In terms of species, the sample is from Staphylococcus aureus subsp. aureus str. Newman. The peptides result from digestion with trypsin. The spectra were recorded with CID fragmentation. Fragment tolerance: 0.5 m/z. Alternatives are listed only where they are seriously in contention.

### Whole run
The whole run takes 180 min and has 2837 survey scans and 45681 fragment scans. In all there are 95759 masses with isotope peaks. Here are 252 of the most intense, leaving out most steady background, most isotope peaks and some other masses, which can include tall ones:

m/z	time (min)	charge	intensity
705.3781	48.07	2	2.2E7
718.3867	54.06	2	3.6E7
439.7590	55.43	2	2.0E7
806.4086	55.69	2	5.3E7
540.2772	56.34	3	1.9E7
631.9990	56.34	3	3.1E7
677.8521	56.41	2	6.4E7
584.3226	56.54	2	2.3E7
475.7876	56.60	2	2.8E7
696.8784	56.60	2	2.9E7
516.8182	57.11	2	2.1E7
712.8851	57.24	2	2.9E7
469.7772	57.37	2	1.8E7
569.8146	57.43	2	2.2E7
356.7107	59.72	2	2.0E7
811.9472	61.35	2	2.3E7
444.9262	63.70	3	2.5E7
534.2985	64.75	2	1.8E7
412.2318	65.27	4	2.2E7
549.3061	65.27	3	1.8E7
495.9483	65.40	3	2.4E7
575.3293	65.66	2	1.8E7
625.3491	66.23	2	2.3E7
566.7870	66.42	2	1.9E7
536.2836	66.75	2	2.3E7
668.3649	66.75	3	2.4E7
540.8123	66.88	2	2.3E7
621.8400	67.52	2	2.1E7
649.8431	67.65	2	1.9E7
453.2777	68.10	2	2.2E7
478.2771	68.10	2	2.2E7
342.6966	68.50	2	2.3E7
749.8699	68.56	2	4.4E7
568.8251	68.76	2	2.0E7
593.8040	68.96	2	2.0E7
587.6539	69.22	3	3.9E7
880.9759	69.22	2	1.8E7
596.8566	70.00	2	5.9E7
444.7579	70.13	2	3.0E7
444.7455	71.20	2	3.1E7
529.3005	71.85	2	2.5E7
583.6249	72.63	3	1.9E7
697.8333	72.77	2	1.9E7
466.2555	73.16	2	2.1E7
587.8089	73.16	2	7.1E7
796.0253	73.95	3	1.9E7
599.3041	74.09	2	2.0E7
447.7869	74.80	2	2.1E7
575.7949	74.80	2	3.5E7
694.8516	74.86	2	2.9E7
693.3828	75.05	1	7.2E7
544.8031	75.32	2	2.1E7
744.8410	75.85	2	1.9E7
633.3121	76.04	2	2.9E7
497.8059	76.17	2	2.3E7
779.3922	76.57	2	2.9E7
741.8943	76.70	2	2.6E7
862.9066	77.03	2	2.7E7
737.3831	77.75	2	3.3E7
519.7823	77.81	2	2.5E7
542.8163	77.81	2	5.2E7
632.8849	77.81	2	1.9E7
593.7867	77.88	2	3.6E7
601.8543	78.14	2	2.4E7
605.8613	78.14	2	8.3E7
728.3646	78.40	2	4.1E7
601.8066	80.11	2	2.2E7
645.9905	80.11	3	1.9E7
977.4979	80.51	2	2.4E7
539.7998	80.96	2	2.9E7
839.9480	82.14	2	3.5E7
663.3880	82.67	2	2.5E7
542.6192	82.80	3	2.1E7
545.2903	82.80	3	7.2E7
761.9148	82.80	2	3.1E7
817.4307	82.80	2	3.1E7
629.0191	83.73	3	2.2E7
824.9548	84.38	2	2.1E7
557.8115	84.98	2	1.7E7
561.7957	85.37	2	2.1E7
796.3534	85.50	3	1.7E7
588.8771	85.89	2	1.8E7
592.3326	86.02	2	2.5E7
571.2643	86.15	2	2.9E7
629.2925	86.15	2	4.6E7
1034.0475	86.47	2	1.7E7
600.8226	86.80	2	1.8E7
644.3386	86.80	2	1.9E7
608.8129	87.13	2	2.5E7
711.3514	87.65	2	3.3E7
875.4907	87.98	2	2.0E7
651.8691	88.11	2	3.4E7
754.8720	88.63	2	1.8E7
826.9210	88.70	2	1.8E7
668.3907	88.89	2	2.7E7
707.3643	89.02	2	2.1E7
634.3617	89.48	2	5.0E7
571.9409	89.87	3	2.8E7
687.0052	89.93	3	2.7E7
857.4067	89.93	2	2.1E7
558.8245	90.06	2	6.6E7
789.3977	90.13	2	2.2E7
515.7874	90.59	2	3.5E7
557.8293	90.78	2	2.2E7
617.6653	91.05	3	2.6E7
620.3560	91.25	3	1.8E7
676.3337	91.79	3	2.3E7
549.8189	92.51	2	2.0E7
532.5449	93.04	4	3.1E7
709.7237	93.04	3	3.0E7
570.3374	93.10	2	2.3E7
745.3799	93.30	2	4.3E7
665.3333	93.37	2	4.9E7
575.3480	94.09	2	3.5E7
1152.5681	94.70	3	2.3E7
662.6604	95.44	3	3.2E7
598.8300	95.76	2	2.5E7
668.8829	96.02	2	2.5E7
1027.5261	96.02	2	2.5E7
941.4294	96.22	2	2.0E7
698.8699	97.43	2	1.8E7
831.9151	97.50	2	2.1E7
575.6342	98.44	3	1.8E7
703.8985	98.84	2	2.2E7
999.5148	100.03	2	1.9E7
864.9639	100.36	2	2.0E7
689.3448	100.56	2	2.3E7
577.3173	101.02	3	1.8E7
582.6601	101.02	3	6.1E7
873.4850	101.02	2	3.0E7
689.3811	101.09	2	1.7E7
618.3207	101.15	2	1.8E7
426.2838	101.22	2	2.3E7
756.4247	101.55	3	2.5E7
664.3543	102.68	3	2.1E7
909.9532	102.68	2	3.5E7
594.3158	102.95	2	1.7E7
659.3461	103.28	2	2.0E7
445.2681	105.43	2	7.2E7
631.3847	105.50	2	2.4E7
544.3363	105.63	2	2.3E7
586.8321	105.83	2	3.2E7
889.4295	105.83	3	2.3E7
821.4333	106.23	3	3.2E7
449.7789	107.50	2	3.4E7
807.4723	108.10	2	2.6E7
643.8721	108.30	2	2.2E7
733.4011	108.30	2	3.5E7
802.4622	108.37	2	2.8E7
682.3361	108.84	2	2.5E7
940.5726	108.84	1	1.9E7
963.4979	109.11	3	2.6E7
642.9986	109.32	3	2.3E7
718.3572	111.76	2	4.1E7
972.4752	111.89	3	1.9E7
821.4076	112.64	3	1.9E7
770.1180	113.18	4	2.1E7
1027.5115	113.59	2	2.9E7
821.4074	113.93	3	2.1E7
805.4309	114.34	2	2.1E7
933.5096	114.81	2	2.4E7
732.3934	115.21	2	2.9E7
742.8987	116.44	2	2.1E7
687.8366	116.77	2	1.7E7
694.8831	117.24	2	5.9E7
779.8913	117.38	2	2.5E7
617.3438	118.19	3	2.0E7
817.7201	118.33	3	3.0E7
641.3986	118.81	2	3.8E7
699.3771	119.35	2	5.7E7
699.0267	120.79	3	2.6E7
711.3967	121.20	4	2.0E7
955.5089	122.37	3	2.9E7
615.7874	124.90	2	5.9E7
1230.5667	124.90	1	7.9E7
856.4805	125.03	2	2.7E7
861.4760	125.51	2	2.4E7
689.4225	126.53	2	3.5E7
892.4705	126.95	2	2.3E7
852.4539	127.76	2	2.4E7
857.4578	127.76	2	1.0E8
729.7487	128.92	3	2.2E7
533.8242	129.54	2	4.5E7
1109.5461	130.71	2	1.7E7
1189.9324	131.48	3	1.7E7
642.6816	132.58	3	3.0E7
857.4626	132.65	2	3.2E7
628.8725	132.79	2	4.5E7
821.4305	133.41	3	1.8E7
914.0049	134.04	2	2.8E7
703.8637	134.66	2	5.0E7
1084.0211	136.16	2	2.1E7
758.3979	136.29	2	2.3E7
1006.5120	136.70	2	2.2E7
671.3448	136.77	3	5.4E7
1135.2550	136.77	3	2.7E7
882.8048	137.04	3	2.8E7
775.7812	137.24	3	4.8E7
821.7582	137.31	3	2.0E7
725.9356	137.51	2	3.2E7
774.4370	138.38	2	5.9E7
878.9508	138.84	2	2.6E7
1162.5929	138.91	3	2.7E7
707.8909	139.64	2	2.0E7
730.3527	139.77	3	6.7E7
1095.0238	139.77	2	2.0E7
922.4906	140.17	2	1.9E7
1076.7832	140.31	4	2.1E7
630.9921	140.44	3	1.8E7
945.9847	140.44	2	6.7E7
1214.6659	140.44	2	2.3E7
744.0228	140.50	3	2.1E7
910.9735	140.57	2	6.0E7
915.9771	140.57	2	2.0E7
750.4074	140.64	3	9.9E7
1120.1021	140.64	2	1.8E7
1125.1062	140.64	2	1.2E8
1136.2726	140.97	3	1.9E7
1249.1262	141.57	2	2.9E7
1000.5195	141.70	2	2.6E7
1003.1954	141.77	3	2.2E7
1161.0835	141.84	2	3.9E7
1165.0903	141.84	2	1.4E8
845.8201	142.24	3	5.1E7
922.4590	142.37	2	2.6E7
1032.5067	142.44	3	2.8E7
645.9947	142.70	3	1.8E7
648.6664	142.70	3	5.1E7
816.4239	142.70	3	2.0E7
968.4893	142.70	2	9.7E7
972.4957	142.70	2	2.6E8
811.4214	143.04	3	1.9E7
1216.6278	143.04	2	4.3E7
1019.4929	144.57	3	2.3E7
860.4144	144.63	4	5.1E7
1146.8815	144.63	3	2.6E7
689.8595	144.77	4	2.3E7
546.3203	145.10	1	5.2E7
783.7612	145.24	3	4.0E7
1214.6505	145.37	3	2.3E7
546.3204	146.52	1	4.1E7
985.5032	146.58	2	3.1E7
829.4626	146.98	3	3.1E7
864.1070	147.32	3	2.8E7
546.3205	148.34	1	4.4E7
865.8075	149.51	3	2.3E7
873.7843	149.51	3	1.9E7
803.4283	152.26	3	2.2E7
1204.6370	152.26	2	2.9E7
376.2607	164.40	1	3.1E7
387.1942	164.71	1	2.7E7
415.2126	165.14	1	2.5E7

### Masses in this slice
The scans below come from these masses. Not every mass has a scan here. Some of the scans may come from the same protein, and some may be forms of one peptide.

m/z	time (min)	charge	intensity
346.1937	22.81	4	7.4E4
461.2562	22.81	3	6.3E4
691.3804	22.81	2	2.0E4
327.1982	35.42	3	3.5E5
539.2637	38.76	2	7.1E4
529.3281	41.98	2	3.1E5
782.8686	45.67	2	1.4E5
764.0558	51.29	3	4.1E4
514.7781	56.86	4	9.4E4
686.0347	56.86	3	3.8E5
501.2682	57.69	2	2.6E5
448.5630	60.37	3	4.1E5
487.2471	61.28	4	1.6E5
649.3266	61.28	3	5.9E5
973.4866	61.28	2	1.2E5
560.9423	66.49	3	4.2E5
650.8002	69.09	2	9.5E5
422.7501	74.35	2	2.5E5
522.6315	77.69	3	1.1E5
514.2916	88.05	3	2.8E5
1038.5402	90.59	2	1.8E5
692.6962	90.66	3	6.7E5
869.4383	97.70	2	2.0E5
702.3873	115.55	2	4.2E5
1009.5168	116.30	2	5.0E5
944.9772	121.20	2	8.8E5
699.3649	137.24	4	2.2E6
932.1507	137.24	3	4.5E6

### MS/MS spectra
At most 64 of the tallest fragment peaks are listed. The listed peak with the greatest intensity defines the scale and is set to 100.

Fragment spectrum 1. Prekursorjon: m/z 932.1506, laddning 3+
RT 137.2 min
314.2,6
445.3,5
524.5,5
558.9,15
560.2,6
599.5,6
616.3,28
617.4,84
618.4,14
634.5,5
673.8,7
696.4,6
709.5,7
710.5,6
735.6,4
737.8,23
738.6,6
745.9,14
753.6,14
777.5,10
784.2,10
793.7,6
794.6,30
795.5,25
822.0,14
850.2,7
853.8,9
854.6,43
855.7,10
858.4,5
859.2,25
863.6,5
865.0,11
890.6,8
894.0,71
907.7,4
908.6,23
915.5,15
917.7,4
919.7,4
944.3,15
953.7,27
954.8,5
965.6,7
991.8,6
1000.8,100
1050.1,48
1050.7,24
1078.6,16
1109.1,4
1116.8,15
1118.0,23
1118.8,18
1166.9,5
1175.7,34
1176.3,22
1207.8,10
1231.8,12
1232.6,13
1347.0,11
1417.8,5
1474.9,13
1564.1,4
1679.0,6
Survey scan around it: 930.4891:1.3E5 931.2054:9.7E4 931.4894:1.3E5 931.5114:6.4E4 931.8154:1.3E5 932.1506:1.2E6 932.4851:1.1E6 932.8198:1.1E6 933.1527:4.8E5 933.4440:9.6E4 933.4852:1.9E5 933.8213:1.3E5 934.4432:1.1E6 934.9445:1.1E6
Top candidate: DSEIDK[Label:13C(6)15N(2)]VLGLELGADDYVTK[Label:13C(6)15N(2)]PFSTR[Label:13C(6)15N(4)]
Match confidence: firm
Alternative assignments: -
Source protein: Transcriptional regulatory protein WalR (walR, A6QD57)
Marked peaks: y5 = 617.4; y6 +K[Label:13C(6)15N(2)] = 753.6; y7 +T = 854.6; y8 +V = 953.7; y9 +Y = 1116.8; y9++ = 558.9; y10 +D = 1231.8; y11 +D = 1347.0; y12 +A = 1417.8; y12++ = 709.5; y13 +G = 1474.9; y13++ = 737.8; y14++ +L = 794.6; y15++ +E = 859.2; y16++ +L = 915.5; y17++ +G = 944.3; y18++ +L = 1000.8; y19++ +V = 1050.1; y20++ +K[Label:13C(6)15N(2)] = 1118.0; y20+++ = 745.9; y21++ +D = 1175.7; y21+++ = 784.2; y22++ +I = 1232.6; y22+++ = 822.0; y24+++ +SE = 894.0; b4 = 445.3; b6 +DK[Label:13C(6)15N(2)] = 696.4; b8 +VL = 908.6; b9 +G = 965.6; b10 +L = 1078.6; b11 +E = 1207.8; b15 = 1564.1; b16 +D = 1679.0; y5-H2O = 599.5; y6-H2O = 735.6; y15-H2O++ = 850.2; y18-H2O++ = 991.8; y21-H2O++ = 1166.9; b3-H2O = 314.2; b7-H2O = 777.5; b8-H2O = 890.6; y23+++ or b24-H2O+++ = 865.0; y5 M+1 = 618.4; y7 M+1 = 855.7; y8 M+1 = 954.8

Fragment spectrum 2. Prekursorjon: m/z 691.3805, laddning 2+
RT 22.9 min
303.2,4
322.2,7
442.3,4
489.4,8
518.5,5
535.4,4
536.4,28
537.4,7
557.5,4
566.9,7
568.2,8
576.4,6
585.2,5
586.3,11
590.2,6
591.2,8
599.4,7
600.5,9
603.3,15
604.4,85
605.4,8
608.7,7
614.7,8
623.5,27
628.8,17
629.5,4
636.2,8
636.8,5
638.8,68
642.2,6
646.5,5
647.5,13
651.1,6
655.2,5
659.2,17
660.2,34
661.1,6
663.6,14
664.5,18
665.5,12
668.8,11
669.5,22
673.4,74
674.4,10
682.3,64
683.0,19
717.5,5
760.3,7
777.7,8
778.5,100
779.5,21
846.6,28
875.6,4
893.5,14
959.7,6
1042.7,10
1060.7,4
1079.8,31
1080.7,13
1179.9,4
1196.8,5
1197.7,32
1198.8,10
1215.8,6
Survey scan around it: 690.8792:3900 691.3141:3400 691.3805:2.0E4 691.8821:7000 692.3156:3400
Top candidate: K[Label:13C(6)15N(2)]R[Label:13C(6)15N(4)]GEDIELTHR[Label:13C(6)15N(4)]
Match confidence: firm
Alternative assignments: -
Source protein: Transcriptional regulatory protein WalR (walR, A6QD57)
Marked peaks: y2 +HR[Label:13C(6)15N(4)] = 322.2; y4 +LT = 536.4; y5 +E = 665.5; y6 +I = 778.5; y7 +D = 893.5; y9 +GE = 1079.8; y10++ +R[Label:13C(6)15N(4)] = 623.5; b4 = 489.4; b5 +D = 604.4; b6 +I = 717.5; b7 +E = 846.6; b8 +L = 959.7; b9 +T = 1060.7; b10 +H = 1197.7; y4-H2O = 518.5; y5-H2O = 647.5; y7-H2O = 875.6; y10-H2O++ = 614.7; b5-H2O = 586.3; b9-H2O = 1042.7; a5 = 576.4; precursor-H2O++ = 682.3; y4 M+1 = 537.4; b5 M+1 = 605.4; y6 M+1 = 779.5; y9 M+1 = 1080.7; b10 M+1 = 1198.8

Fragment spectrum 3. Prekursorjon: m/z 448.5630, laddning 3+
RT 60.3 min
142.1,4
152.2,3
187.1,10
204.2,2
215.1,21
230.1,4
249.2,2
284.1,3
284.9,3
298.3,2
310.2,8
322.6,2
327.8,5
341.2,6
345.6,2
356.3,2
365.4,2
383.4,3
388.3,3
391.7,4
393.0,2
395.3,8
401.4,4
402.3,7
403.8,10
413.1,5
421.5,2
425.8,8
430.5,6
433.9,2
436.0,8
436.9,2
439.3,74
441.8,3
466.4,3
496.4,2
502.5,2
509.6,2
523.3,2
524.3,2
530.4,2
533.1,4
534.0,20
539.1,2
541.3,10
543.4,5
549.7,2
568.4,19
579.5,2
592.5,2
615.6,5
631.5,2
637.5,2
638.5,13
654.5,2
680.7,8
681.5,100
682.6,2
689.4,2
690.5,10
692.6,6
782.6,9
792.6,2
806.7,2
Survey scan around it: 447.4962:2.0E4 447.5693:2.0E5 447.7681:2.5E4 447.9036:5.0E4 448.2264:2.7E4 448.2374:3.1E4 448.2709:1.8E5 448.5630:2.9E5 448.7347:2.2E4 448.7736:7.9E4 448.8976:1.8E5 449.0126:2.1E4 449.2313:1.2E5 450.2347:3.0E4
Top candidate: R[Label:13C(6)15N(4)]GVGYFLQQHE
Match confidence: fair
Alternative assignments: -
Source protein: Transcriptional regulatory protein WalR (walR, A6QD57), if the peptide is right
Marked peaks: y3 +QHE = 413.1; y4 +Q = 541.3; y5 +L = 654.5; y5++ = 327.8; y6++ +F = 401.4; b5 = 543.4; b6 +F = 690.5; b8++ +LQ = 466.4; y3-H2O = 395.3; y4-NH3 = 524.3

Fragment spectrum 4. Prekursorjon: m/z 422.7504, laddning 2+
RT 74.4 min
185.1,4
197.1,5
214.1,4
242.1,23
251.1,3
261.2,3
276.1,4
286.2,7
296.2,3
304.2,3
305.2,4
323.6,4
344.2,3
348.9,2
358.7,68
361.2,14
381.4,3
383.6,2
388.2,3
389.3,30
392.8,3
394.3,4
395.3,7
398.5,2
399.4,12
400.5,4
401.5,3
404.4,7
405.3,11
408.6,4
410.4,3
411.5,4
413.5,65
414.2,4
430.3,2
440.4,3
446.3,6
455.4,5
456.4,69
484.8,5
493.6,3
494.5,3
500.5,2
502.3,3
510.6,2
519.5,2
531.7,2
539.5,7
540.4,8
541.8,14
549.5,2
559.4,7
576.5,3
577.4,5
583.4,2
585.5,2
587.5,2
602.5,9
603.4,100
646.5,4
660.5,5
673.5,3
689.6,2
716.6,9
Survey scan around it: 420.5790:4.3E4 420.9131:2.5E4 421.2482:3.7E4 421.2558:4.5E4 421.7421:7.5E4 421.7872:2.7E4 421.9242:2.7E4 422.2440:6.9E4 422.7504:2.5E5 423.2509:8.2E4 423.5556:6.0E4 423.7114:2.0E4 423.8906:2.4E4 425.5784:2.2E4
Top candidate: GAIFGLTR[Label:13C(6)15N(4)]
Match confidence: firm
Alternative assignments: -
Source protein: Glycerol kinase (glpK, A6QGJ8)
Marked peaks: y1 +R[Label:13C(6)15N(4)] = 185.1; y2 +T = 286.2; y3 +L = 399.4; y4 +G = 456.4; y5 +F = 603.4; y6 +I = 716.6; y6++ = 358.7; b3 +GAI = 242.1; b4 +F = 389.3; b5 +G = 446.3; b6 +L = 559.4; b7 +T = 660.5; precursor-H2O++ = 413.5; y3 M+1 = 400.5

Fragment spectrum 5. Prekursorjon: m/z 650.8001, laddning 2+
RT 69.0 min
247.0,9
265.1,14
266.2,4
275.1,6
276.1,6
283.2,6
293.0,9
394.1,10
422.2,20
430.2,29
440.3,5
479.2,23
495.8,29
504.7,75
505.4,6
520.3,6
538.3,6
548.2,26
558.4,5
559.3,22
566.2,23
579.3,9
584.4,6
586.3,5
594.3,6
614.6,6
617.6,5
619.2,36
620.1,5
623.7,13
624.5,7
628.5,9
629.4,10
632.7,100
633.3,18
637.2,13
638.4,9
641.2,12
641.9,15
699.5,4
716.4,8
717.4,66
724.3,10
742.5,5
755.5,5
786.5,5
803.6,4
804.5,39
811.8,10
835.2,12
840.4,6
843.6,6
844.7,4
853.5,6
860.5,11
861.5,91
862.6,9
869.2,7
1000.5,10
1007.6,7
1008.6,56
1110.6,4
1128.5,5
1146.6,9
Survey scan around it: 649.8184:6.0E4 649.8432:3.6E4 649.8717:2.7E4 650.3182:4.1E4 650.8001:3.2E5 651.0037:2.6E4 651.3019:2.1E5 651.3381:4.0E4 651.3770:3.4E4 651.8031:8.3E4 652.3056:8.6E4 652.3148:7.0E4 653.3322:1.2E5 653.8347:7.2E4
Top candidate: EYFGSASEFQK[Label:13C(6)15N(2)]
Match confidence: firm
Alternative assignments: -
Source protein: GMP reductase (guaC, A6QGN9)
Marked peaks: y2 +QK[Label:13C(6)15N(2)] = 283.2; y3 +F = 430.2; y4 +E = 559.3; y6 +AS = 717.4; y7 +S = 804.5; y8 +G = 861.5; y9 +F = 1008.6; y9++ = 504.7; y10++ +Y = 586.3; b2 +EY = 293.0; b3 +F = 440.3; b5 +GS = 584.4; b7 +AS = 742.5; b10 +EFQ = 1146.6; y5-NH3 = 629.4; y6-H2O = 699.5; y7-H2O = 786.5; y8-H2O = 843.6; y9-H2O++ = 495.8; b2-H2O = 275.1; b2-NH3 = 276.1; b3-H2O = 422.2; b4-H2O = 479.2; b5-H2O = 566.2; b6-H2O = 637.2; b7-H2O = 724.3; b8-H2O = 853.5; b9-H2O = 1000.5; b10-H2O = 1128.5; a2 = 265.1; precursor-H2O++ = 641.9; y8-H2O M+1 = 844.7; y8 M+1 = 862.6

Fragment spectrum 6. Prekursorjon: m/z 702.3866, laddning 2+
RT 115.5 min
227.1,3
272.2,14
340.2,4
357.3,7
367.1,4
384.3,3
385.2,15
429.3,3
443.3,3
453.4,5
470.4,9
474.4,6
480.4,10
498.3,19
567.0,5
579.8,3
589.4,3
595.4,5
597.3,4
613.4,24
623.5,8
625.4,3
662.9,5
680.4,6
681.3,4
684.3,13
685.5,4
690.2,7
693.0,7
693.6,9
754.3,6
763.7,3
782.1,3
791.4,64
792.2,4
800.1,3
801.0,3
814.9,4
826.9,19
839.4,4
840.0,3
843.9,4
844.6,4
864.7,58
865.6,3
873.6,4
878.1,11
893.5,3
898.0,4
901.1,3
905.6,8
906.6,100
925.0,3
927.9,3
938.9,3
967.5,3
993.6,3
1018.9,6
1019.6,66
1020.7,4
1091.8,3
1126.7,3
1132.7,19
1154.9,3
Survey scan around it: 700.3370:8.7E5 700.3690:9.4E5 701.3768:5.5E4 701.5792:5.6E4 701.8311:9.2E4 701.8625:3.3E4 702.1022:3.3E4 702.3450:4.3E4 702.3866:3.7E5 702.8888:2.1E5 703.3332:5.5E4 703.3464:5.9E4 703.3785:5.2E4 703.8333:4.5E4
Top candidate: TGLLLDPYFAGTK[Label:13C(6)15N(2)]
Match confidence: firm
Alternative assignments: -
Source protein: Glycerol kinase (glpK, A6QGJ8)
Marked peaks: y4 = 384.3; y7 +PYF = 791.4; y8 +D = 906.6; y9 +L = 1019.6; y10 +L = 1132.7; y10++ = 567.0; y11++ +L = 623.5; b3 +TGL = 272.2; b4 +L = 385.2; b5 +L = 498.3; b6 +D = 613.4; b8 +PY = 873.6; b5-H2O = 480.4; b6-H2O = 595.4; a4 = 357.3; a5 = 470.4; precursor-H2O++ = 693.6; y7 M+1 = 792.2

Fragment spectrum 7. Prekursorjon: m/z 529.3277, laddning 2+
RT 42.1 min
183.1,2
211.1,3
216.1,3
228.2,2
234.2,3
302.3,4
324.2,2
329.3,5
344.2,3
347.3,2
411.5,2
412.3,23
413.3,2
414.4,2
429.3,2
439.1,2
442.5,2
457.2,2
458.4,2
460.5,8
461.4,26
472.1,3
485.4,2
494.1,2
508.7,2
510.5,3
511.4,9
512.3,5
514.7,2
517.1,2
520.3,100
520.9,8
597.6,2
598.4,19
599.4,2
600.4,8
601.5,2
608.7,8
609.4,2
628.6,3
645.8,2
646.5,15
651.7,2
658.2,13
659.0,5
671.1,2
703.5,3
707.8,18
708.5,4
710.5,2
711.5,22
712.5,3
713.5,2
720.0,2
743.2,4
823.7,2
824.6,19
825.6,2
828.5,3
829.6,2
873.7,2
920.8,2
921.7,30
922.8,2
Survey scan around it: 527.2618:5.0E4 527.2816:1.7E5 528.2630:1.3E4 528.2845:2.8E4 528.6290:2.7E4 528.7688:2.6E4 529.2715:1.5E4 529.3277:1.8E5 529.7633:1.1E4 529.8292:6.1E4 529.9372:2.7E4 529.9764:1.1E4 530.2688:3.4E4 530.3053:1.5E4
Top candidate: K[Label:13C(6)15N(2)]PLIADGGIR[Label:13C(6)15N(4)]
Match confidence: firm
Alternative assignments: -
Source protein: GMP reductase (guaC, A6QGN9)
Marked peaks: y4 = 412.3; y6 +AD = 598.4; y7 +I = 711.5; y8 +L = 824.6; y9 +P = 921.7; y9++ = 461.4; b2 +K[Label:13C(6)15N(2)]P = 234.2; b4 +LI = 460.5; b6 +AD = 646.5; b7 +G = 703.5; b3-H2O = 329.3; b6-H2O = 628.6; precursor-H2O++ = 520.3; y4 M+1 = 413.3; y6 M+1 = 599.4; y7 M+1 = 712.5; y8 M+1 = 825.6; y9 M+1 = 922.8

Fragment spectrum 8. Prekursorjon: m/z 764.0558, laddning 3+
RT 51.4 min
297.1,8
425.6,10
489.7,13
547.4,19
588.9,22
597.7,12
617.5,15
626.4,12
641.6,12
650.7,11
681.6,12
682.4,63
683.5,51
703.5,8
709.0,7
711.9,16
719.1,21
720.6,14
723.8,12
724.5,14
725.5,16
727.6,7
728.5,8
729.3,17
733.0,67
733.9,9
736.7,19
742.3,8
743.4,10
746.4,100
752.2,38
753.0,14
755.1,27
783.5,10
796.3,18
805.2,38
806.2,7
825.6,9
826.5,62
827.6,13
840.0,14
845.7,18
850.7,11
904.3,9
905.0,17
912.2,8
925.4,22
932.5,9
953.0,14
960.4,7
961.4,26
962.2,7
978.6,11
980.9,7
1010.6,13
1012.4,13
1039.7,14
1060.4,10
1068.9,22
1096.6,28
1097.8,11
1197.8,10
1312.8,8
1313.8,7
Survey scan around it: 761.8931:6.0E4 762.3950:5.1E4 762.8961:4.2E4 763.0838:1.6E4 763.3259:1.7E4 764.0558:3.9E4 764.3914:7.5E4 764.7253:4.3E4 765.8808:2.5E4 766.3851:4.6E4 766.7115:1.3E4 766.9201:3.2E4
Top candidate: R[Label:13C(6)15N(4)]HYSQPAQDTGNVTNEITIK[Label:13C(6)15N(2)]
Match confidence: firm
Alternative assignments: -
Source protein: Transcriptional regulatory protein WalR (walR, A6QD57)
Marked peaks: y6 = 725.5; y7 +T = 826.5; y8 +V = 925.4; y9 +N = 1039.7; y10 +G = 1096.6; y11 +T = 1197.8; y12 +D = 1312.8; y15++ +PAQ = 805.2; y19+++ = 709.0; b5 = 682.4; b8 +PAQ = 978.6; b9++ +D = 547.4; b11++ +TG = 626.4; b13++ +NV = 733.0; b14++ +T = 783.5; b16++ +NE = 905.0; y13-H2O++ = 711.9; b8-H2O = 960.4; b10-H2O++ = 588.9; b11-H2O++ = 617.5; b17++ or b8-NH3 = 961.4; y7 M+1 = 827.6; y12 M+1 = 1313.8

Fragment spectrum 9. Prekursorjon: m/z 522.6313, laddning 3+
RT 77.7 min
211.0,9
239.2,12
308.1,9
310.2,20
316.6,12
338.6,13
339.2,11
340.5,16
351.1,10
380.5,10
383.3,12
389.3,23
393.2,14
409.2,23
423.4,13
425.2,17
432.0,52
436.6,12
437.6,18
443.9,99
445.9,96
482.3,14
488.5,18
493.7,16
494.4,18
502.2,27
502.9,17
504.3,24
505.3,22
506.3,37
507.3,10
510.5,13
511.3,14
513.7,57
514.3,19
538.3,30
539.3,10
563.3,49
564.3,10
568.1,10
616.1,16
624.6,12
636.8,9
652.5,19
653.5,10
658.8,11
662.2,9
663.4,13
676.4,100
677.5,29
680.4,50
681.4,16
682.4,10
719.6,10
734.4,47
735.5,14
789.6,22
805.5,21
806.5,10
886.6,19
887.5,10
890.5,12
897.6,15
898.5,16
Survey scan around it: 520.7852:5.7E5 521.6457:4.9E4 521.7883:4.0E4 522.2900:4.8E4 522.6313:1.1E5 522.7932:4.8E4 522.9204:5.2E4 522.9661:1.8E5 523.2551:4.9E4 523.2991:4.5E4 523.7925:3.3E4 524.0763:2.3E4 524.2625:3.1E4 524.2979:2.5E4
Top candidate: KKYEMPIIMLTAK
Match confidence: firm
Alternative assignments: -
Source protein: Transcriptional regulatory protein WalR (walR, A6QD57)
Marked peaks: y5 = 563.3; y6 +I = 676.4; y7 +I = 789.6; y8 +P = 886.6; y8++ = 443.9; y12++ = 719.6; b5 = 680.4; b6++ +P = 389.3; b7 +I = 890.5; b7++ = 445.9; b8++ +I = 502.2; b9++ +M = 568.1; b10++ +L = 624.6; b2-H2O = 239.2; b5-NH3 = 663.4; y5 M+1 = 564.3; y6 M+1 = 677.5; b5 M+1 = 681.4; y8 M+1 = 887.5

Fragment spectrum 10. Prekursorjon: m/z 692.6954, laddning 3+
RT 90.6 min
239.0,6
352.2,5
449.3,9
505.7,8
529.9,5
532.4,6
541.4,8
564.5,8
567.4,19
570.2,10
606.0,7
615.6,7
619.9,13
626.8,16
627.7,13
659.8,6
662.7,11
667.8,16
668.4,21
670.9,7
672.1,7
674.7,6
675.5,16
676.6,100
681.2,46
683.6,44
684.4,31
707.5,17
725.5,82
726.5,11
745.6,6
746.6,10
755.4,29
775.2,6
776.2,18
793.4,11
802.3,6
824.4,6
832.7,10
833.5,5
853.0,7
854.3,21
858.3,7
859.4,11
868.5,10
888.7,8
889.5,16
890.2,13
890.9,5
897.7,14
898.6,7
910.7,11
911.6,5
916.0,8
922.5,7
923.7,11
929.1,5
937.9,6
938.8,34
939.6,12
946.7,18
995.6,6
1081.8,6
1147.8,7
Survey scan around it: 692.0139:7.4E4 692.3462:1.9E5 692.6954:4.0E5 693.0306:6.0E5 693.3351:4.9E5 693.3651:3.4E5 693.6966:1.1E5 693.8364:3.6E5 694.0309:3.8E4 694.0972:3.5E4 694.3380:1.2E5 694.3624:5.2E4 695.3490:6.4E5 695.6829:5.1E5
Top candidate: THIPDSFVIAGNVGTPEGVR[Label:13C(6)15N(4)]
Match confidence: firm
Alternative assignments: -
Source protein: GMP reductase (guaC, A6QGN9)
Marked peaks: y5 = 567.4; y6 +T = 668.4; y7 +G = 725.5; y8 +V = 824.4; y9 +N = 938.8; y10 +G = 995.6; b2 +TH = 239.0; b3 +I = 352.2; b4 +P = 449.3; b10++ = 541.4; b11++ +G = 570.2; b12++ +N = 626.8; b13++ +V = 676.6; b15++ +GT = 755.4; b17++ +PE = 868.5; b19++ +GV = 946.7; y7-H2O = 707.5; y18-H2O++ = 910.7; b10-H2O++ = 532.4; b15-H2O++ = 746.6; y7 M+1 = 726.5; y9 M+1 = 939.6

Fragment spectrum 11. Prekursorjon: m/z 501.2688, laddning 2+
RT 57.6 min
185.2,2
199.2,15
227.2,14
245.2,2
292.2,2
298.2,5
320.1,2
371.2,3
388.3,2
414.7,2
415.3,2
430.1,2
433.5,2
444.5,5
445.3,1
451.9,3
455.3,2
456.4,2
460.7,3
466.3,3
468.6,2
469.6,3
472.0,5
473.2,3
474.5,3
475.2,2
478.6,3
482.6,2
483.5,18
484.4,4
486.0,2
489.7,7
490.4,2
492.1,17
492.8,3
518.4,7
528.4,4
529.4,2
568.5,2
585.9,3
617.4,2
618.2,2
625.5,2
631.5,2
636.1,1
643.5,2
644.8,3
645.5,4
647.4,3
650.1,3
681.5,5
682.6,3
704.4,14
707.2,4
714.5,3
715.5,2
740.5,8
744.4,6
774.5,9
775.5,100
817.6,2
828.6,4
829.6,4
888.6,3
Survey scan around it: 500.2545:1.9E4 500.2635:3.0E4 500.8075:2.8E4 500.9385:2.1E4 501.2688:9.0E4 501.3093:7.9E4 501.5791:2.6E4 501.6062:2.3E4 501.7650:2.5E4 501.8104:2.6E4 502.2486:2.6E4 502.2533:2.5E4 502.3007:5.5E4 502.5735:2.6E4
Top candidate: IIAGEFGER[Label:13C(6)15N(4)]
Match confidence: firm
Alternative assignments: -
Source protein: Hydrolase (NWMN_0584, A0A0H3K7C3)
Marked peaks: y1 +R[Label:13C(6)15N(4)] = 185.2; y3 +GE = 371.2; y4 +F = 518.4; y5 +E = 647.4; y6 +G = 704.4; y7 +A = 775.5; y7++ = 388.3; b2 +II = 227.2; b5 +AGE = 484.4; b5-H2O = 466.3; a2 = 199.2; a5 = 456.4; precursor-H2O++ = 492.1

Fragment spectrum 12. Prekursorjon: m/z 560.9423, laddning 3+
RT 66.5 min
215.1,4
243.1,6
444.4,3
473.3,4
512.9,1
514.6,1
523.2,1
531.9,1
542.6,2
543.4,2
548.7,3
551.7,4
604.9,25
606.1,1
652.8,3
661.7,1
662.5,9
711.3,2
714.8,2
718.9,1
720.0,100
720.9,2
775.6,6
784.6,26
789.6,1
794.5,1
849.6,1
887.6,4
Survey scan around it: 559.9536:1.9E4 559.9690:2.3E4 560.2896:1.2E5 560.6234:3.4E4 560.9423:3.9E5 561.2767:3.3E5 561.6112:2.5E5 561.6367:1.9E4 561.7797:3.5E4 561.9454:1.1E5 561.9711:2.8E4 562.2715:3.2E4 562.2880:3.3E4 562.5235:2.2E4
Top candidate: IEDDPSHPEYIVTR[Label:13C(6)15N(4)]
Match confidence: firm
Alternative assignments: -
Source protein: Transcriptional regulatory protein WalR (walR, A6QD57)
Marked peaks: y7 = 887.6; y7++ = 444.4; y10++ +PSH = 604.9; y11++ +D = 662.5; y12++ +D = 720.0; y13++ +E = 784.6; b2 +IE = 243.1; b4 +DD = 473.3; y13-H2O++ = 775.6; a2 = 215.1

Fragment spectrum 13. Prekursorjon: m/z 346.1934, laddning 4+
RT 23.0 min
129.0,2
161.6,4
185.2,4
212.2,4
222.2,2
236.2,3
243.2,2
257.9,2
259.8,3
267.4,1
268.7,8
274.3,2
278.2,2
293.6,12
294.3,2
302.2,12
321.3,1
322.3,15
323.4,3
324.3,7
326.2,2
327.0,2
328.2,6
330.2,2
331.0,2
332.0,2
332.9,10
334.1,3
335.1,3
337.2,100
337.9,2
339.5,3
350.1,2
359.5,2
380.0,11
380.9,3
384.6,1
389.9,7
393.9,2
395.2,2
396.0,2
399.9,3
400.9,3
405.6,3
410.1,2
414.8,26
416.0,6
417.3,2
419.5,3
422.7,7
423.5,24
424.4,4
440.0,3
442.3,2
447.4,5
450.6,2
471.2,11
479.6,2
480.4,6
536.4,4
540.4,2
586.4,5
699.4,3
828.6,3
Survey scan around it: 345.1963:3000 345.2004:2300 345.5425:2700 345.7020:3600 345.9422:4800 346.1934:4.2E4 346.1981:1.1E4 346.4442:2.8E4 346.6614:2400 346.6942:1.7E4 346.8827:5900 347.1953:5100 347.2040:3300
Top candidate: K[Label:13C(6)15N(2)]R[Label:13C(6)15N(4)]GEDIELTHR[Label:13C(6)15N(4)]
Match confidence: firm
Alternative assignments: -
Source protein: Transcriptional regulatory protein WalR (walR, A6QD57)
Marked peaks: y1 +R[Label:13C(6)15N(4)] = 185.2; y2 +H = 322.3; y3 +T = 423.5; y4 +L = 536.4; y4++ = 268.7; y6++ +IE = 389.9; y7++ +D = 447.4; y9++ +GE = 540.4; b6++ = 359.5; b8++ +EL = 480.4; b5-H2O++ = 293.6; b7-H2O++ = 414.8; b4-H2O or b8-H2O++ = 471.2; y3 M+1 = 424.4

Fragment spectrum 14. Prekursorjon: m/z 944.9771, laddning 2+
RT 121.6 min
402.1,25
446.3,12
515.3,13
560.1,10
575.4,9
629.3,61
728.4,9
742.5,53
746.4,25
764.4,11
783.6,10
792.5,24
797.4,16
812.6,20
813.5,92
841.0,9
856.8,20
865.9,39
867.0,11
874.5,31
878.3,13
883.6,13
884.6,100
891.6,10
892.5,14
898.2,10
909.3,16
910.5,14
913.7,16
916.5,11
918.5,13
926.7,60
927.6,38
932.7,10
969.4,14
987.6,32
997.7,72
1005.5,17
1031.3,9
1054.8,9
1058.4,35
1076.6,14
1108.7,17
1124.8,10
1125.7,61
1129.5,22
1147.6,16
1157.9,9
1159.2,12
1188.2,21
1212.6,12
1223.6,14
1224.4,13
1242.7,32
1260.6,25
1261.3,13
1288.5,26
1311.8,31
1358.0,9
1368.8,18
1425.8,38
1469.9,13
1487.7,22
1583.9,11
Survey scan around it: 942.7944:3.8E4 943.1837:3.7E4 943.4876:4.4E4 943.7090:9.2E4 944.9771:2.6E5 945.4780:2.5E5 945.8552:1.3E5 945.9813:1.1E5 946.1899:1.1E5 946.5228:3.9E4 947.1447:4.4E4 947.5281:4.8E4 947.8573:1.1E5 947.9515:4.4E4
Top candidate: TGFGTGGWQLAALNIC[Carbamidomethyl]SK[Label:13C(6)15N(2)]
Match confidence: firm
Alternative assignments: -
Source protein: GMP reductase (guaC, A6QGN9)
Marked peaks: y3 +C[Carbamidomethyl]SK[Label:13C(6)15N(2)] = 402.1; y4 +I = 515.3; y5 +N = 629.3; y6 +L = 742.5; y7 +A = 813.5; y8 +A = 884.6; y9 +L = 997.7; y10 +Q = 1125.7; y11 +W = 1311.8; y12 +G = 1368.8; y13 +G = 1425.8; y15 +GT = 1583.9; y15++ = 792.5; y16++ +F = 865.9; b8 = 764.4; b9 +Q = 892.5; b10 +L = 1005.5; b11 +A = 1076.6; b12 +A = 1147.6; b13 +L = 1260.6; b15 +NI = 1487.7; b5-H2O = 446.3; b8-H2O = 746.4; b9-H2O = 874.5; b10-H2O = 987.6; b12-H2O = 1129.5; b13-H2O = 1242.7; b15-H2O = 1469.9

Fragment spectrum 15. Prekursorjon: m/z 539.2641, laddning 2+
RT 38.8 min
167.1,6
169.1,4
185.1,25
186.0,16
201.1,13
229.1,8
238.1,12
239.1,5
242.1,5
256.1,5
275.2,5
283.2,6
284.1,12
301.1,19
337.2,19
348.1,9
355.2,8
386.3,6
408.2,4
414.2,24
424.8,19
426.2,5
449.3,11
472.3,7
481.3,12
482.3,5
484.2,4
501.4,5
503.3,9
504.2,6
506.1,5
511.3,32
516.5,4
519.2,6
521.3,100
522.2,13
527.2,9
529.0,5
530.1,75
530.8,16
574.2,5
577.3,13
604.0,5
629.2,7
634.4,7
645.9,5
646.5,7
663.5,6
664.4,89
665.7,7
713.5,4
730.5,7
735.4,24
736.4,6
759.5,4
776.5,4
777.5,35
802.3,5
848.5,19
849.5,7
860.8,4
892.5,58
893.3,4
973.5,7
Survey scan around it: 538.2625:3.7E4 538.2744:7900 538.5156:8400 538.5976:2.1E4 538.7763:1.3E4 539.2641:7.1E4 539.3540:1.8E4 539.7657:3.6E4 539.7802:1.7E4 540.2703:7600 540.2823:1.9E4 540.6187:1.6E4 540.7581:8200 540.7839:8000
Top candidate: NADISQTYR[Label:13C(6)15N(4)]
Match confidence: firm
Alternative assignments: -
Source protein: Hydrolase (NWMN_0584, A0A0H3K7C3)
Marked peaks: y1 +R[Label:13C(6)15N(4)] = 185.1; y2 +Y = 348.1; y3 +T = 449.3; y4 +Q = 577.3; y5 +S = 664.4; y6 +I = 777.5; y7 +D = 892.5; b3 +NAD = 301.1; b4 +I = 414.2; b5 +S = 501.4; b6 +Q = 629.2; b7 +T = 730.5; y1-H2O = 167.1; y6-H2O = 759.5; b2-NH3 = 169.1; b3-H2O = 283.2; b3-NH3 = 284.1; b5-NH3 = 484.2; b7-NH3 = 713.5; precursor-H2O++ = 530.1

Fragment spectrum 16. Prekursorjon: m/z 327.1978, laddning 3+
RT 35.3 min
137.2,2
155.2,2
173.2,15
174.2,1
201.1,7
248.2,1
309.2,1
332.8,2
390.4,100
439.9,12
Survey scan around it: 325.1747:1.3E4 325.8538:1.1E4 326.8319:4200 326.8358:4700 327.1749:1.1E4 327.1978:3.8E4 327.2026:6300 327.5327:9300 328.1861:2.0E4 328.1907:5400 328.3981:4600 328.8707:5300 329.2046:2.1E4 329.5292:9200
Top candidate: TVDVTIR[Label:13C(6)15N(4)]R[Label:13C(6)15N(4)]
Match confidence: fair
Alternative assignments: -
Source protein: Transcriptional regulatory protein WalR (walR, A6QD57), if the peptide is right
Marked peaks: y5++ = 332.8; y6++ +D = 390.4; y7++ +V = 439.9; b2 +TV = 201.1; a2 = 173.2

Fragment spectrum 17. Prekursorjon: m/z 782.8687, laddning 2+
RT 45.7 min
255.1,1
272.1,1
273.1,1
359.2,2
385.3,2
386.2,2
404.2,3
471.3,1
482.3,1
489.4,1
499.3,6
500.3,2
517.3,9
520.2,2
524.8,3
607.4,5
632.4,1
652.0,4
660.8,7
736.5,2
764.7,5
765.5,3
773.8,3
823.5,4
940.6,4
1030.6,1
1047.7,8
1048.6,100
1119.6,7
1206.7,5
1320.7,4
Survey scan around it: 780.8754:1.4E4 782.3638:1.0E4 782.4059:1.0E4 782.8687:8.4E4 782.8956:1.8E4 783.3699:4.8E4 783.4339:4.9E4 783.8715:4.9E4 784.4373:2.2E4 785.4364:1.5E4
Top candidate: MINSAPQSESYATR[Label:13C(6)15N(4)]
Match confidence: firm
Alternative assignments: -
Source protein: Glycerol kinase (glpK, A6QGJ8)
Marked peaks: y5 = 607.4; y6 +E = 736.5; y7 +S = 823.5; y9 +PQ = 1048.6; y9++ = 524.8; y10 +A = 1119.6; y11 +S = 1206.7; y12 +N = 1320.7; y12++ = 660.8; b3 +MIN = 359.2; b5 +SA = 517.3; y9-H2O = 1030.6; y12-H2O++ = 652.0; b5-H2O = 499.3; b9-H2O = 940.6

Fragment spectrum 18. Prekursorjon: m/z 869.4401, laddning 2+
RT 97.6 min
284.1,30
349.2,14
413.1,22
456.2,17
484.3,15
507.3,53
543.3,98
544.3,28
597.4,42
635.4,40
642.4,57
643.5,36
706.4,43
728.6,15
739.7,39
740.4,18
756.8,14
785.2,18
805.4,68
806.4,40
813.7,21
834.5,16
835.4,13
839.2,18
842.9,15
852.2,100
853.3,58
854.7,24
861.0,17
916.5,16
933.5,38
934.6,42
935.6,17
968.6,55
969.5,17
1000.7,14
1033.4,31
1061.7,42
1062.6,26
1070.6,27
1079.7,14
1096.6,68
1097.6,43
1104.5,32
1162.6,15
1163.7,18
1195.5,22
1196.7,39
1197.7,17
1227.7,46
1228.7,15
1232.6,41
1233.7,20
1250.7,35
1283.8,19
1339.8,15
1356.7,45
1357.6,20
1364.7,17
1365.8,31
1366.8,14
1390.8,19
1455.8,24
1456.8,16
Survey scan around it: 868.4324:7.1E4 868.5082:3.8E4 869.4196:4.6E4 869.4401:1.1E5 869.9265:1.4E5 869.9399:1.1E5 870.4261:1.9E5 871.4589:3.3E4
Top candidate: LFIDSTQQYVSGDVR[Label:13C(6)15N(4)]
Match confidence: firm
Alternative assignments: -
Source protein: Argininosuccinate synthase (argG, A6QFH2)
Marked peaks: y2 +VR[Label:13C(6)15N(4)] = 284.1; y4 +GD = 456.2; y5 +S = 543.3; y6 +V = 642.4; y7 +Y = 805.4; y8 +Q = 933.5; y9 +Q = 1061.7; y10 +T = 1162.6; y12 +DS = 1364.7; y13++ +I = 739.7; b9 = 1096.6; b12 +VSG = 1339.8; b8-NH3 or y8-NH3 = 916.5; y5 M+1 = 544.3; y7 M+1 = 806.4; y9 M+1 = 1062.6; b9 M+1 = 1097.6

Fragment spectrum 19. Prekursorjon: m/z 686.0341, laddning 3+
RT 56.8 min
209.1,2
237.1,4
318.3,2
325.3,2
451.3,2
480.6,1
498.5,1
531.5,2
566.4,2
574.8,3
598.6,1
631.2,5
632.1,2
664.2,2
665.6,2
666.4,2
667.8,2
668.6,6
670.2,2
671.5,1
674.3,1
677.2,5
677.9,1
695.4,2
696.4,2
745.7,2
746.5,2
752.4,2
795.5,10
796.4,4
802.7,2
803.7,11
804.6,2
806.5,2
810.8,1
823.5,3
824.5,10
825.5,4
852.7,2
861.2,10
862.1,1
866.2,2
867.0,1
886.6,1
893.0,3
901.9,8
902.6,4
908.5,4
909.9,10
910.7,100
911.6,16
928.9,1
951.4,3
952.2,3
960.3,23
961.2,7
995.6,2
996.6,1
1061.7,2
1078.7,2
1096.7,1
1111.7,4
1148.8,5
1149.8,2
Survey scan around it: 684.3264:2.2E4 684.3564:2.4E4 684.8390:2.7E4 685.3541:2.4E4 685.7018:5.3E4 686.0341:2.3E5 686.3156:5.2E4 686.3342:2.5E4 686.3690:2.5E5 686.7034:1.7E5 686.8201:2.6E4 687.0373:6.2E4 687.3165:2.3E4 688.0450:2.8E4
Top candidate: HVVDTNEISTK[Label:13C(6)15N(2)]EEIQAVK[Label:13C(6)15N(2)]
Match confidence: firm
Alternative assignments: -
Source protein: Hydrolase (NWMN_0584, A0A0H3K7C3)
Marked peaks: y5 = 566.4; y6 +E = 695.4; y7 +E = 824.5; y9 +TK[Label:13C(6)15N(2)] = 1061.7; y10 +S = 1148.8; y14++ = 803.7; y15++ +D = 861.2; y16++ +V = 910.7; y17++ +V = 960.3; b2 +HV = 237.1; b6 = 666.4; b7 +E = 795.5; b8 +I = 908.5; b14++ = 802.7; b3-H2O = 318.3; b16-H2O++ = 893.0; a2 = 209.1; b16++ or y16-H2O++ = 901.9; b7 M+1 = 796.4; y7 M+1 = 825.5; y10 M+1 = 1149.8

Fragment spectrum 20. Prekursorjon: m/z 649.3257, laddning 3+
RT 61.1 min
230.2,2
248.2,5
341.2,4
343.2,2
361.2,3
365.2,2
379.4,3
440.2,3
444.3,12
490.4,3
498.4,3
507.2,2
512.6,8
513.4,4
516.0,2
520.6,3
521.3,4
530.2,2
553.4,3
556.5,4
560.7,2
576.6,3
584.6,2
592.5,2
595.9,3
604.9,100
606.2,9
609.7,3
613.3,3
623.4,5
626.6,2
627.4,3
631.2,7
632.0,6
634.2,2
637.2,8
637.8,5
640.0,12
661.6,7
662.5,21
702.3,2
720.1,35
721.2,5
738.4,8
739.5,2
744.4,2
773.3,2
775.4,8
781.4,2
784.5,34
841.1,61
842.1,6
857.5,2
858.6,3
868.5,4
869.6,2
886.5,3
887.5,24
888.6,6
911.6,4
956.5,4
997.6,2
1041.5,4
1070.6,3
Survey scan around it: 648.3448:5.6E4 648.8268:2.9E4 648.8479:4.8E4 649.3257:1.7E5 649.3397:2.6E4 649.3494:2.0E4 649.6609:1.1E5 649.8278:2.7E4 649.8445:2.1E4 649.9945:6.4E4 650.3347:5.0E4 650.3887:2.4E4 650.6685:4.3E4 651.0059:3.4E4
Compared with scan 12, the neutral mass is about 265.15 Da heavier. The peaks in common include that scan's y7, y7++, y10++, y11++, y12++ and y13++. Shifted by that mass: scan 12's b4 to 738.4 (b6 here).
Top candidate: EK[Label:13C(6)15N(2)]IEDDPSHPEYIVTR[Label:13C(6)15N(4)]
Match confidence: firm
Alternative assignments: -
Source protein: Transcriptional regulatory protein WalR (walR, A6QD57)
Marked peaks: y4 = 498.4; y5 +Y = 661.6; y7 +PE = 887.5; y7++ = 444.3; y9++ +SH = 556.5; y10++ +P = 604.9; y11++ +D = 662.5; y12++ +D = 720.1; y13++ +E = 784.5; y14++ +I = 841.1; b3 +EK[Label:13C(6)15N(2)]I = 379.4; b5 +ED = 623.4; b6 +D = 738.4; y13-H2O++ = 775.4; b2-H2O = 248.2; b4-H2O = 490.4; b5-NH3 or y15+++ = 606.2; b6 M+1 = 739.5; y7 M+1 = 888.6

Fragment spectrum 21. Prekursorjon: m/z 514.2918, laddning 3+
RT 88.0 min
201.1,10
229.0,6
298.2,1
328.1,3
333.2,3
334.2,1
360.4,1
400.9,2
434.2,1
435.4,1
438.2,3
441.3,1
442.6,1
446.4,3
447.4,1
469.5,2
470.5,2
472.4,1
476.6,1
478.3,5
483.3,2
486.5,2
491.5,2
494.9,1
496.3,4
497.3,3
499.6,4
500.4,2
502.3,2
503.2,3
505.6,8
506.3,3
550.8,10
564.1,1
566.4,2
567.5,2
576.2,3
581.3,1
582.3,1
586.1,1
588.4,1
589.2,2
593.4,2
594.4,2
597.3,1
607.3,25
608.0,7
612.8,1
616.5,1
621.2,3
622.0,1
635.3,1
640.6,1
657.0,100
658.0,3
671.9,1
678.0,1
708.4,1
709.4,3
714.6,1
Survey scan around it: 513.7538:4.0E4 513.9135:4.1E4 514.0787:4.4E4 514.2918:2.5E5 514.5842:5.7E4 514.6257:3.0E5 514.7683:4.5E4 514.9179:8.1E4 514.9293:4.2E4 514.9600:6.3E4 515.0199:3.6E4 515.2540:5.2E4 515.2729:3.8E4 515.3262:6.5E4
Top candidate: DIVIYPDAYSIK[Label:13C(6)15N(2)]K[Label:13C(6)15N(2)]
Match confidence: fair
Alternative assignments: -
Source protein: Transcriptional regulatory protein WalR (walR, A6QD57), if the peptide is right
Marked peaks: y8++ = 469.5; y9++ +Y = 550.8; y10++ +I = 607.3; y11++ +V = 657.0; b2 +DI = 229.0; b3 +V = 328.1; a2 = 201.1

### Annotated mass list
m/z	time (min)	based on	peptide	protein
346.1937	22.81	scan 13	K[Label:13C(6)15N(2)]R[Label:13C(6)15N(4)]GEDIELTHR[Label:13C(6)15N(4)]	walR
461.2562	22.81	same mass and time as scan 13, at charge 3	K[Label:13C(6)15N(2)]R[Label:13C(6)15N(4)]GEDIELTHR[Label:13C(6)15N(4)]	walR
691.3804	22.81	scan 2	K[Label:13C(6)15N(2)]R[Label:13C(6)15N(4)]GEDIELTHR[Label:13C(6)15N(4)]	walR
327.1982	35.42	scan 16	TVDVTIR[Label:13C(6)15N(4)]R[Label:13C(6)15N(4)] (uncertain)	walR, if the peptide is right
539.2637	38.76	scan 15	NADISQTYR[Label:13C(6)15N(4)]	Hydrolase (A0A0H3K7C3)
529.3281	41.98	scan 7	K[Label:13C(6)15N(2)]PLIADGGIR[Label:13C(6)15N(4)]	guaC
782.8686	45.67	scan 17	MINSAPQSESYATR[Label:13C(6)15N(4)]	glpK
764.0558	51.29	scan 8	R[Label:13C(6)15N(4)]HYSQPAQDTGNVTNEITIK[Label:13C(6)15N(2)]	walR
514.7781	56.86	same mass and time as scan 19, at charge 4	HVVDTNEISTK[Label:13C(6)15N(2)]EEIQAVK[Label:13C(6)15N(2)]	Hydrolase (A0A0H3K7C3)
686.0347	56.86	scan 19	HVVDTNEISTK[Label:13C(6)15N(2)]EEIQAVK[Label:13C(6)15N(2)]	Hydrolase (A0A0H3K7C3)
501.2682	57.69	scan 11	IIAGEFGER[Label:13C(6)15N(4)]	Hydrolase (A0A0H3K7C3)
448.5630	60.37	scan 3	R[Label:13C(6)15N(4)]GVGYFLQQHE (uncertain)	walR, if the peptide is right
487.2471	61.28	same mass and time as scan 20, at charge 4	EK[Label:13C(6)15N(2)]IEDDPSHPEYIVTR[Label:13C(6)15N(4)]	walR
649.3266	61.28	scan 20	EK[Label:13C(6)15N(2)]IEDDPSHPEYIVTR[Label:13C(6)15N(4)]	walR
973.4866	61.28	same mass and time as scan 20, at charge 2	EK[Label:13C(6)15N(2)]IEDDPSHPEYIVTR[Label:13C(6)15N(4)]	walR
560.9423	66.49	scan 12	IEDDPSHPEYIVTR[Label:13C(6)15N(4)]	walR
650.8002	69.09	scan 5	EYFGSASEFQK[Label:13C(6)15N(2)]	guaC
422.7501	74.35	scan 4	GAIFGLTR[Label:13C(6)15N(4)]	glpK
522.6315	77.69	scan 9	KKYEMPIIMLTAK	walR
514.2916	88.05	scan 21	DIVIYPDAYSIK[Label:13C(6)15N(2)]K[Label:13C(6)15N(2)] (uncertain)	walR, if the peptide is right
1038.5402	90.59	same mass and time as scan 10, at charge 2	THIPDSFVIAGNVGTPEGVR[Label:13C(6)15N(4)]	guaC
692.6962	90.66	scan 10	THIPDSFVIAGNVGTPEGVR[Label:13C(6)15N(4)]	guaC
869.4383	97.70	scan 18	LFIDSTQQYVSGDVR[Label:13C(6)15N(4)]	argG
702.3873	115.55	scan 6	TGLLLDPYFAGTK[Label:13C(6)15N(2)]	glpK
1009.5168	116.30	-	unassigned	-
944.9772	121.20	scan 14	TGFGTGGWQLAALNIC[Carbamidomethyl]SK[Label:13C(6)15N(2)]	guaC
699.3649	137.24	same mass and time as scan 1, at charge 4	DSEIDK[Label:13C(6)15N(2)]VLGLELGADDYVTK[Label:13C(6)15N(2)]PFSTR[Label:13C(6)15N(4)]	walR
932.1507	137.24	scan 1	DSEIDK[Label:13C(6)15N(2)]VLGLELGADDYVTK[Label:13C(6)15N(2)]PFSTR[Label:13C(6)15N(4)]	walR

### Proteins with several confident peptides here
- Scans 1, 2, 8, 9, 12, 13 and 20: 6 peptides of Transcriptional regulatory protein WalR (walR, A6QD57). These scans cover residues 70-107, 119-138, 151-161 and 207-222 of its 233 residues. Scans 3, 16 and 21 may belong here too.
- Scans 4, 6 and 17: 3 peptides of Glycerol kinase (glpK, A6QGJ8). These scans cover residues 127-139, 321-334 and 361-368 of its 498 residues.
- Scans 5, 7, 10 and 14: 4 peptides of GMP reductase (guaC, A6QGN9). These scans cover residues 135-154, 180-197, 201-210 and 252-262 of its 325 residues.
- Scans 11, 15 and 19: 3 peptides of Hydrolase (NWMN_0584, A0A0H3K7C3). These scans cover residues 167-184, 189-197 and 205-213 of its 266 residues.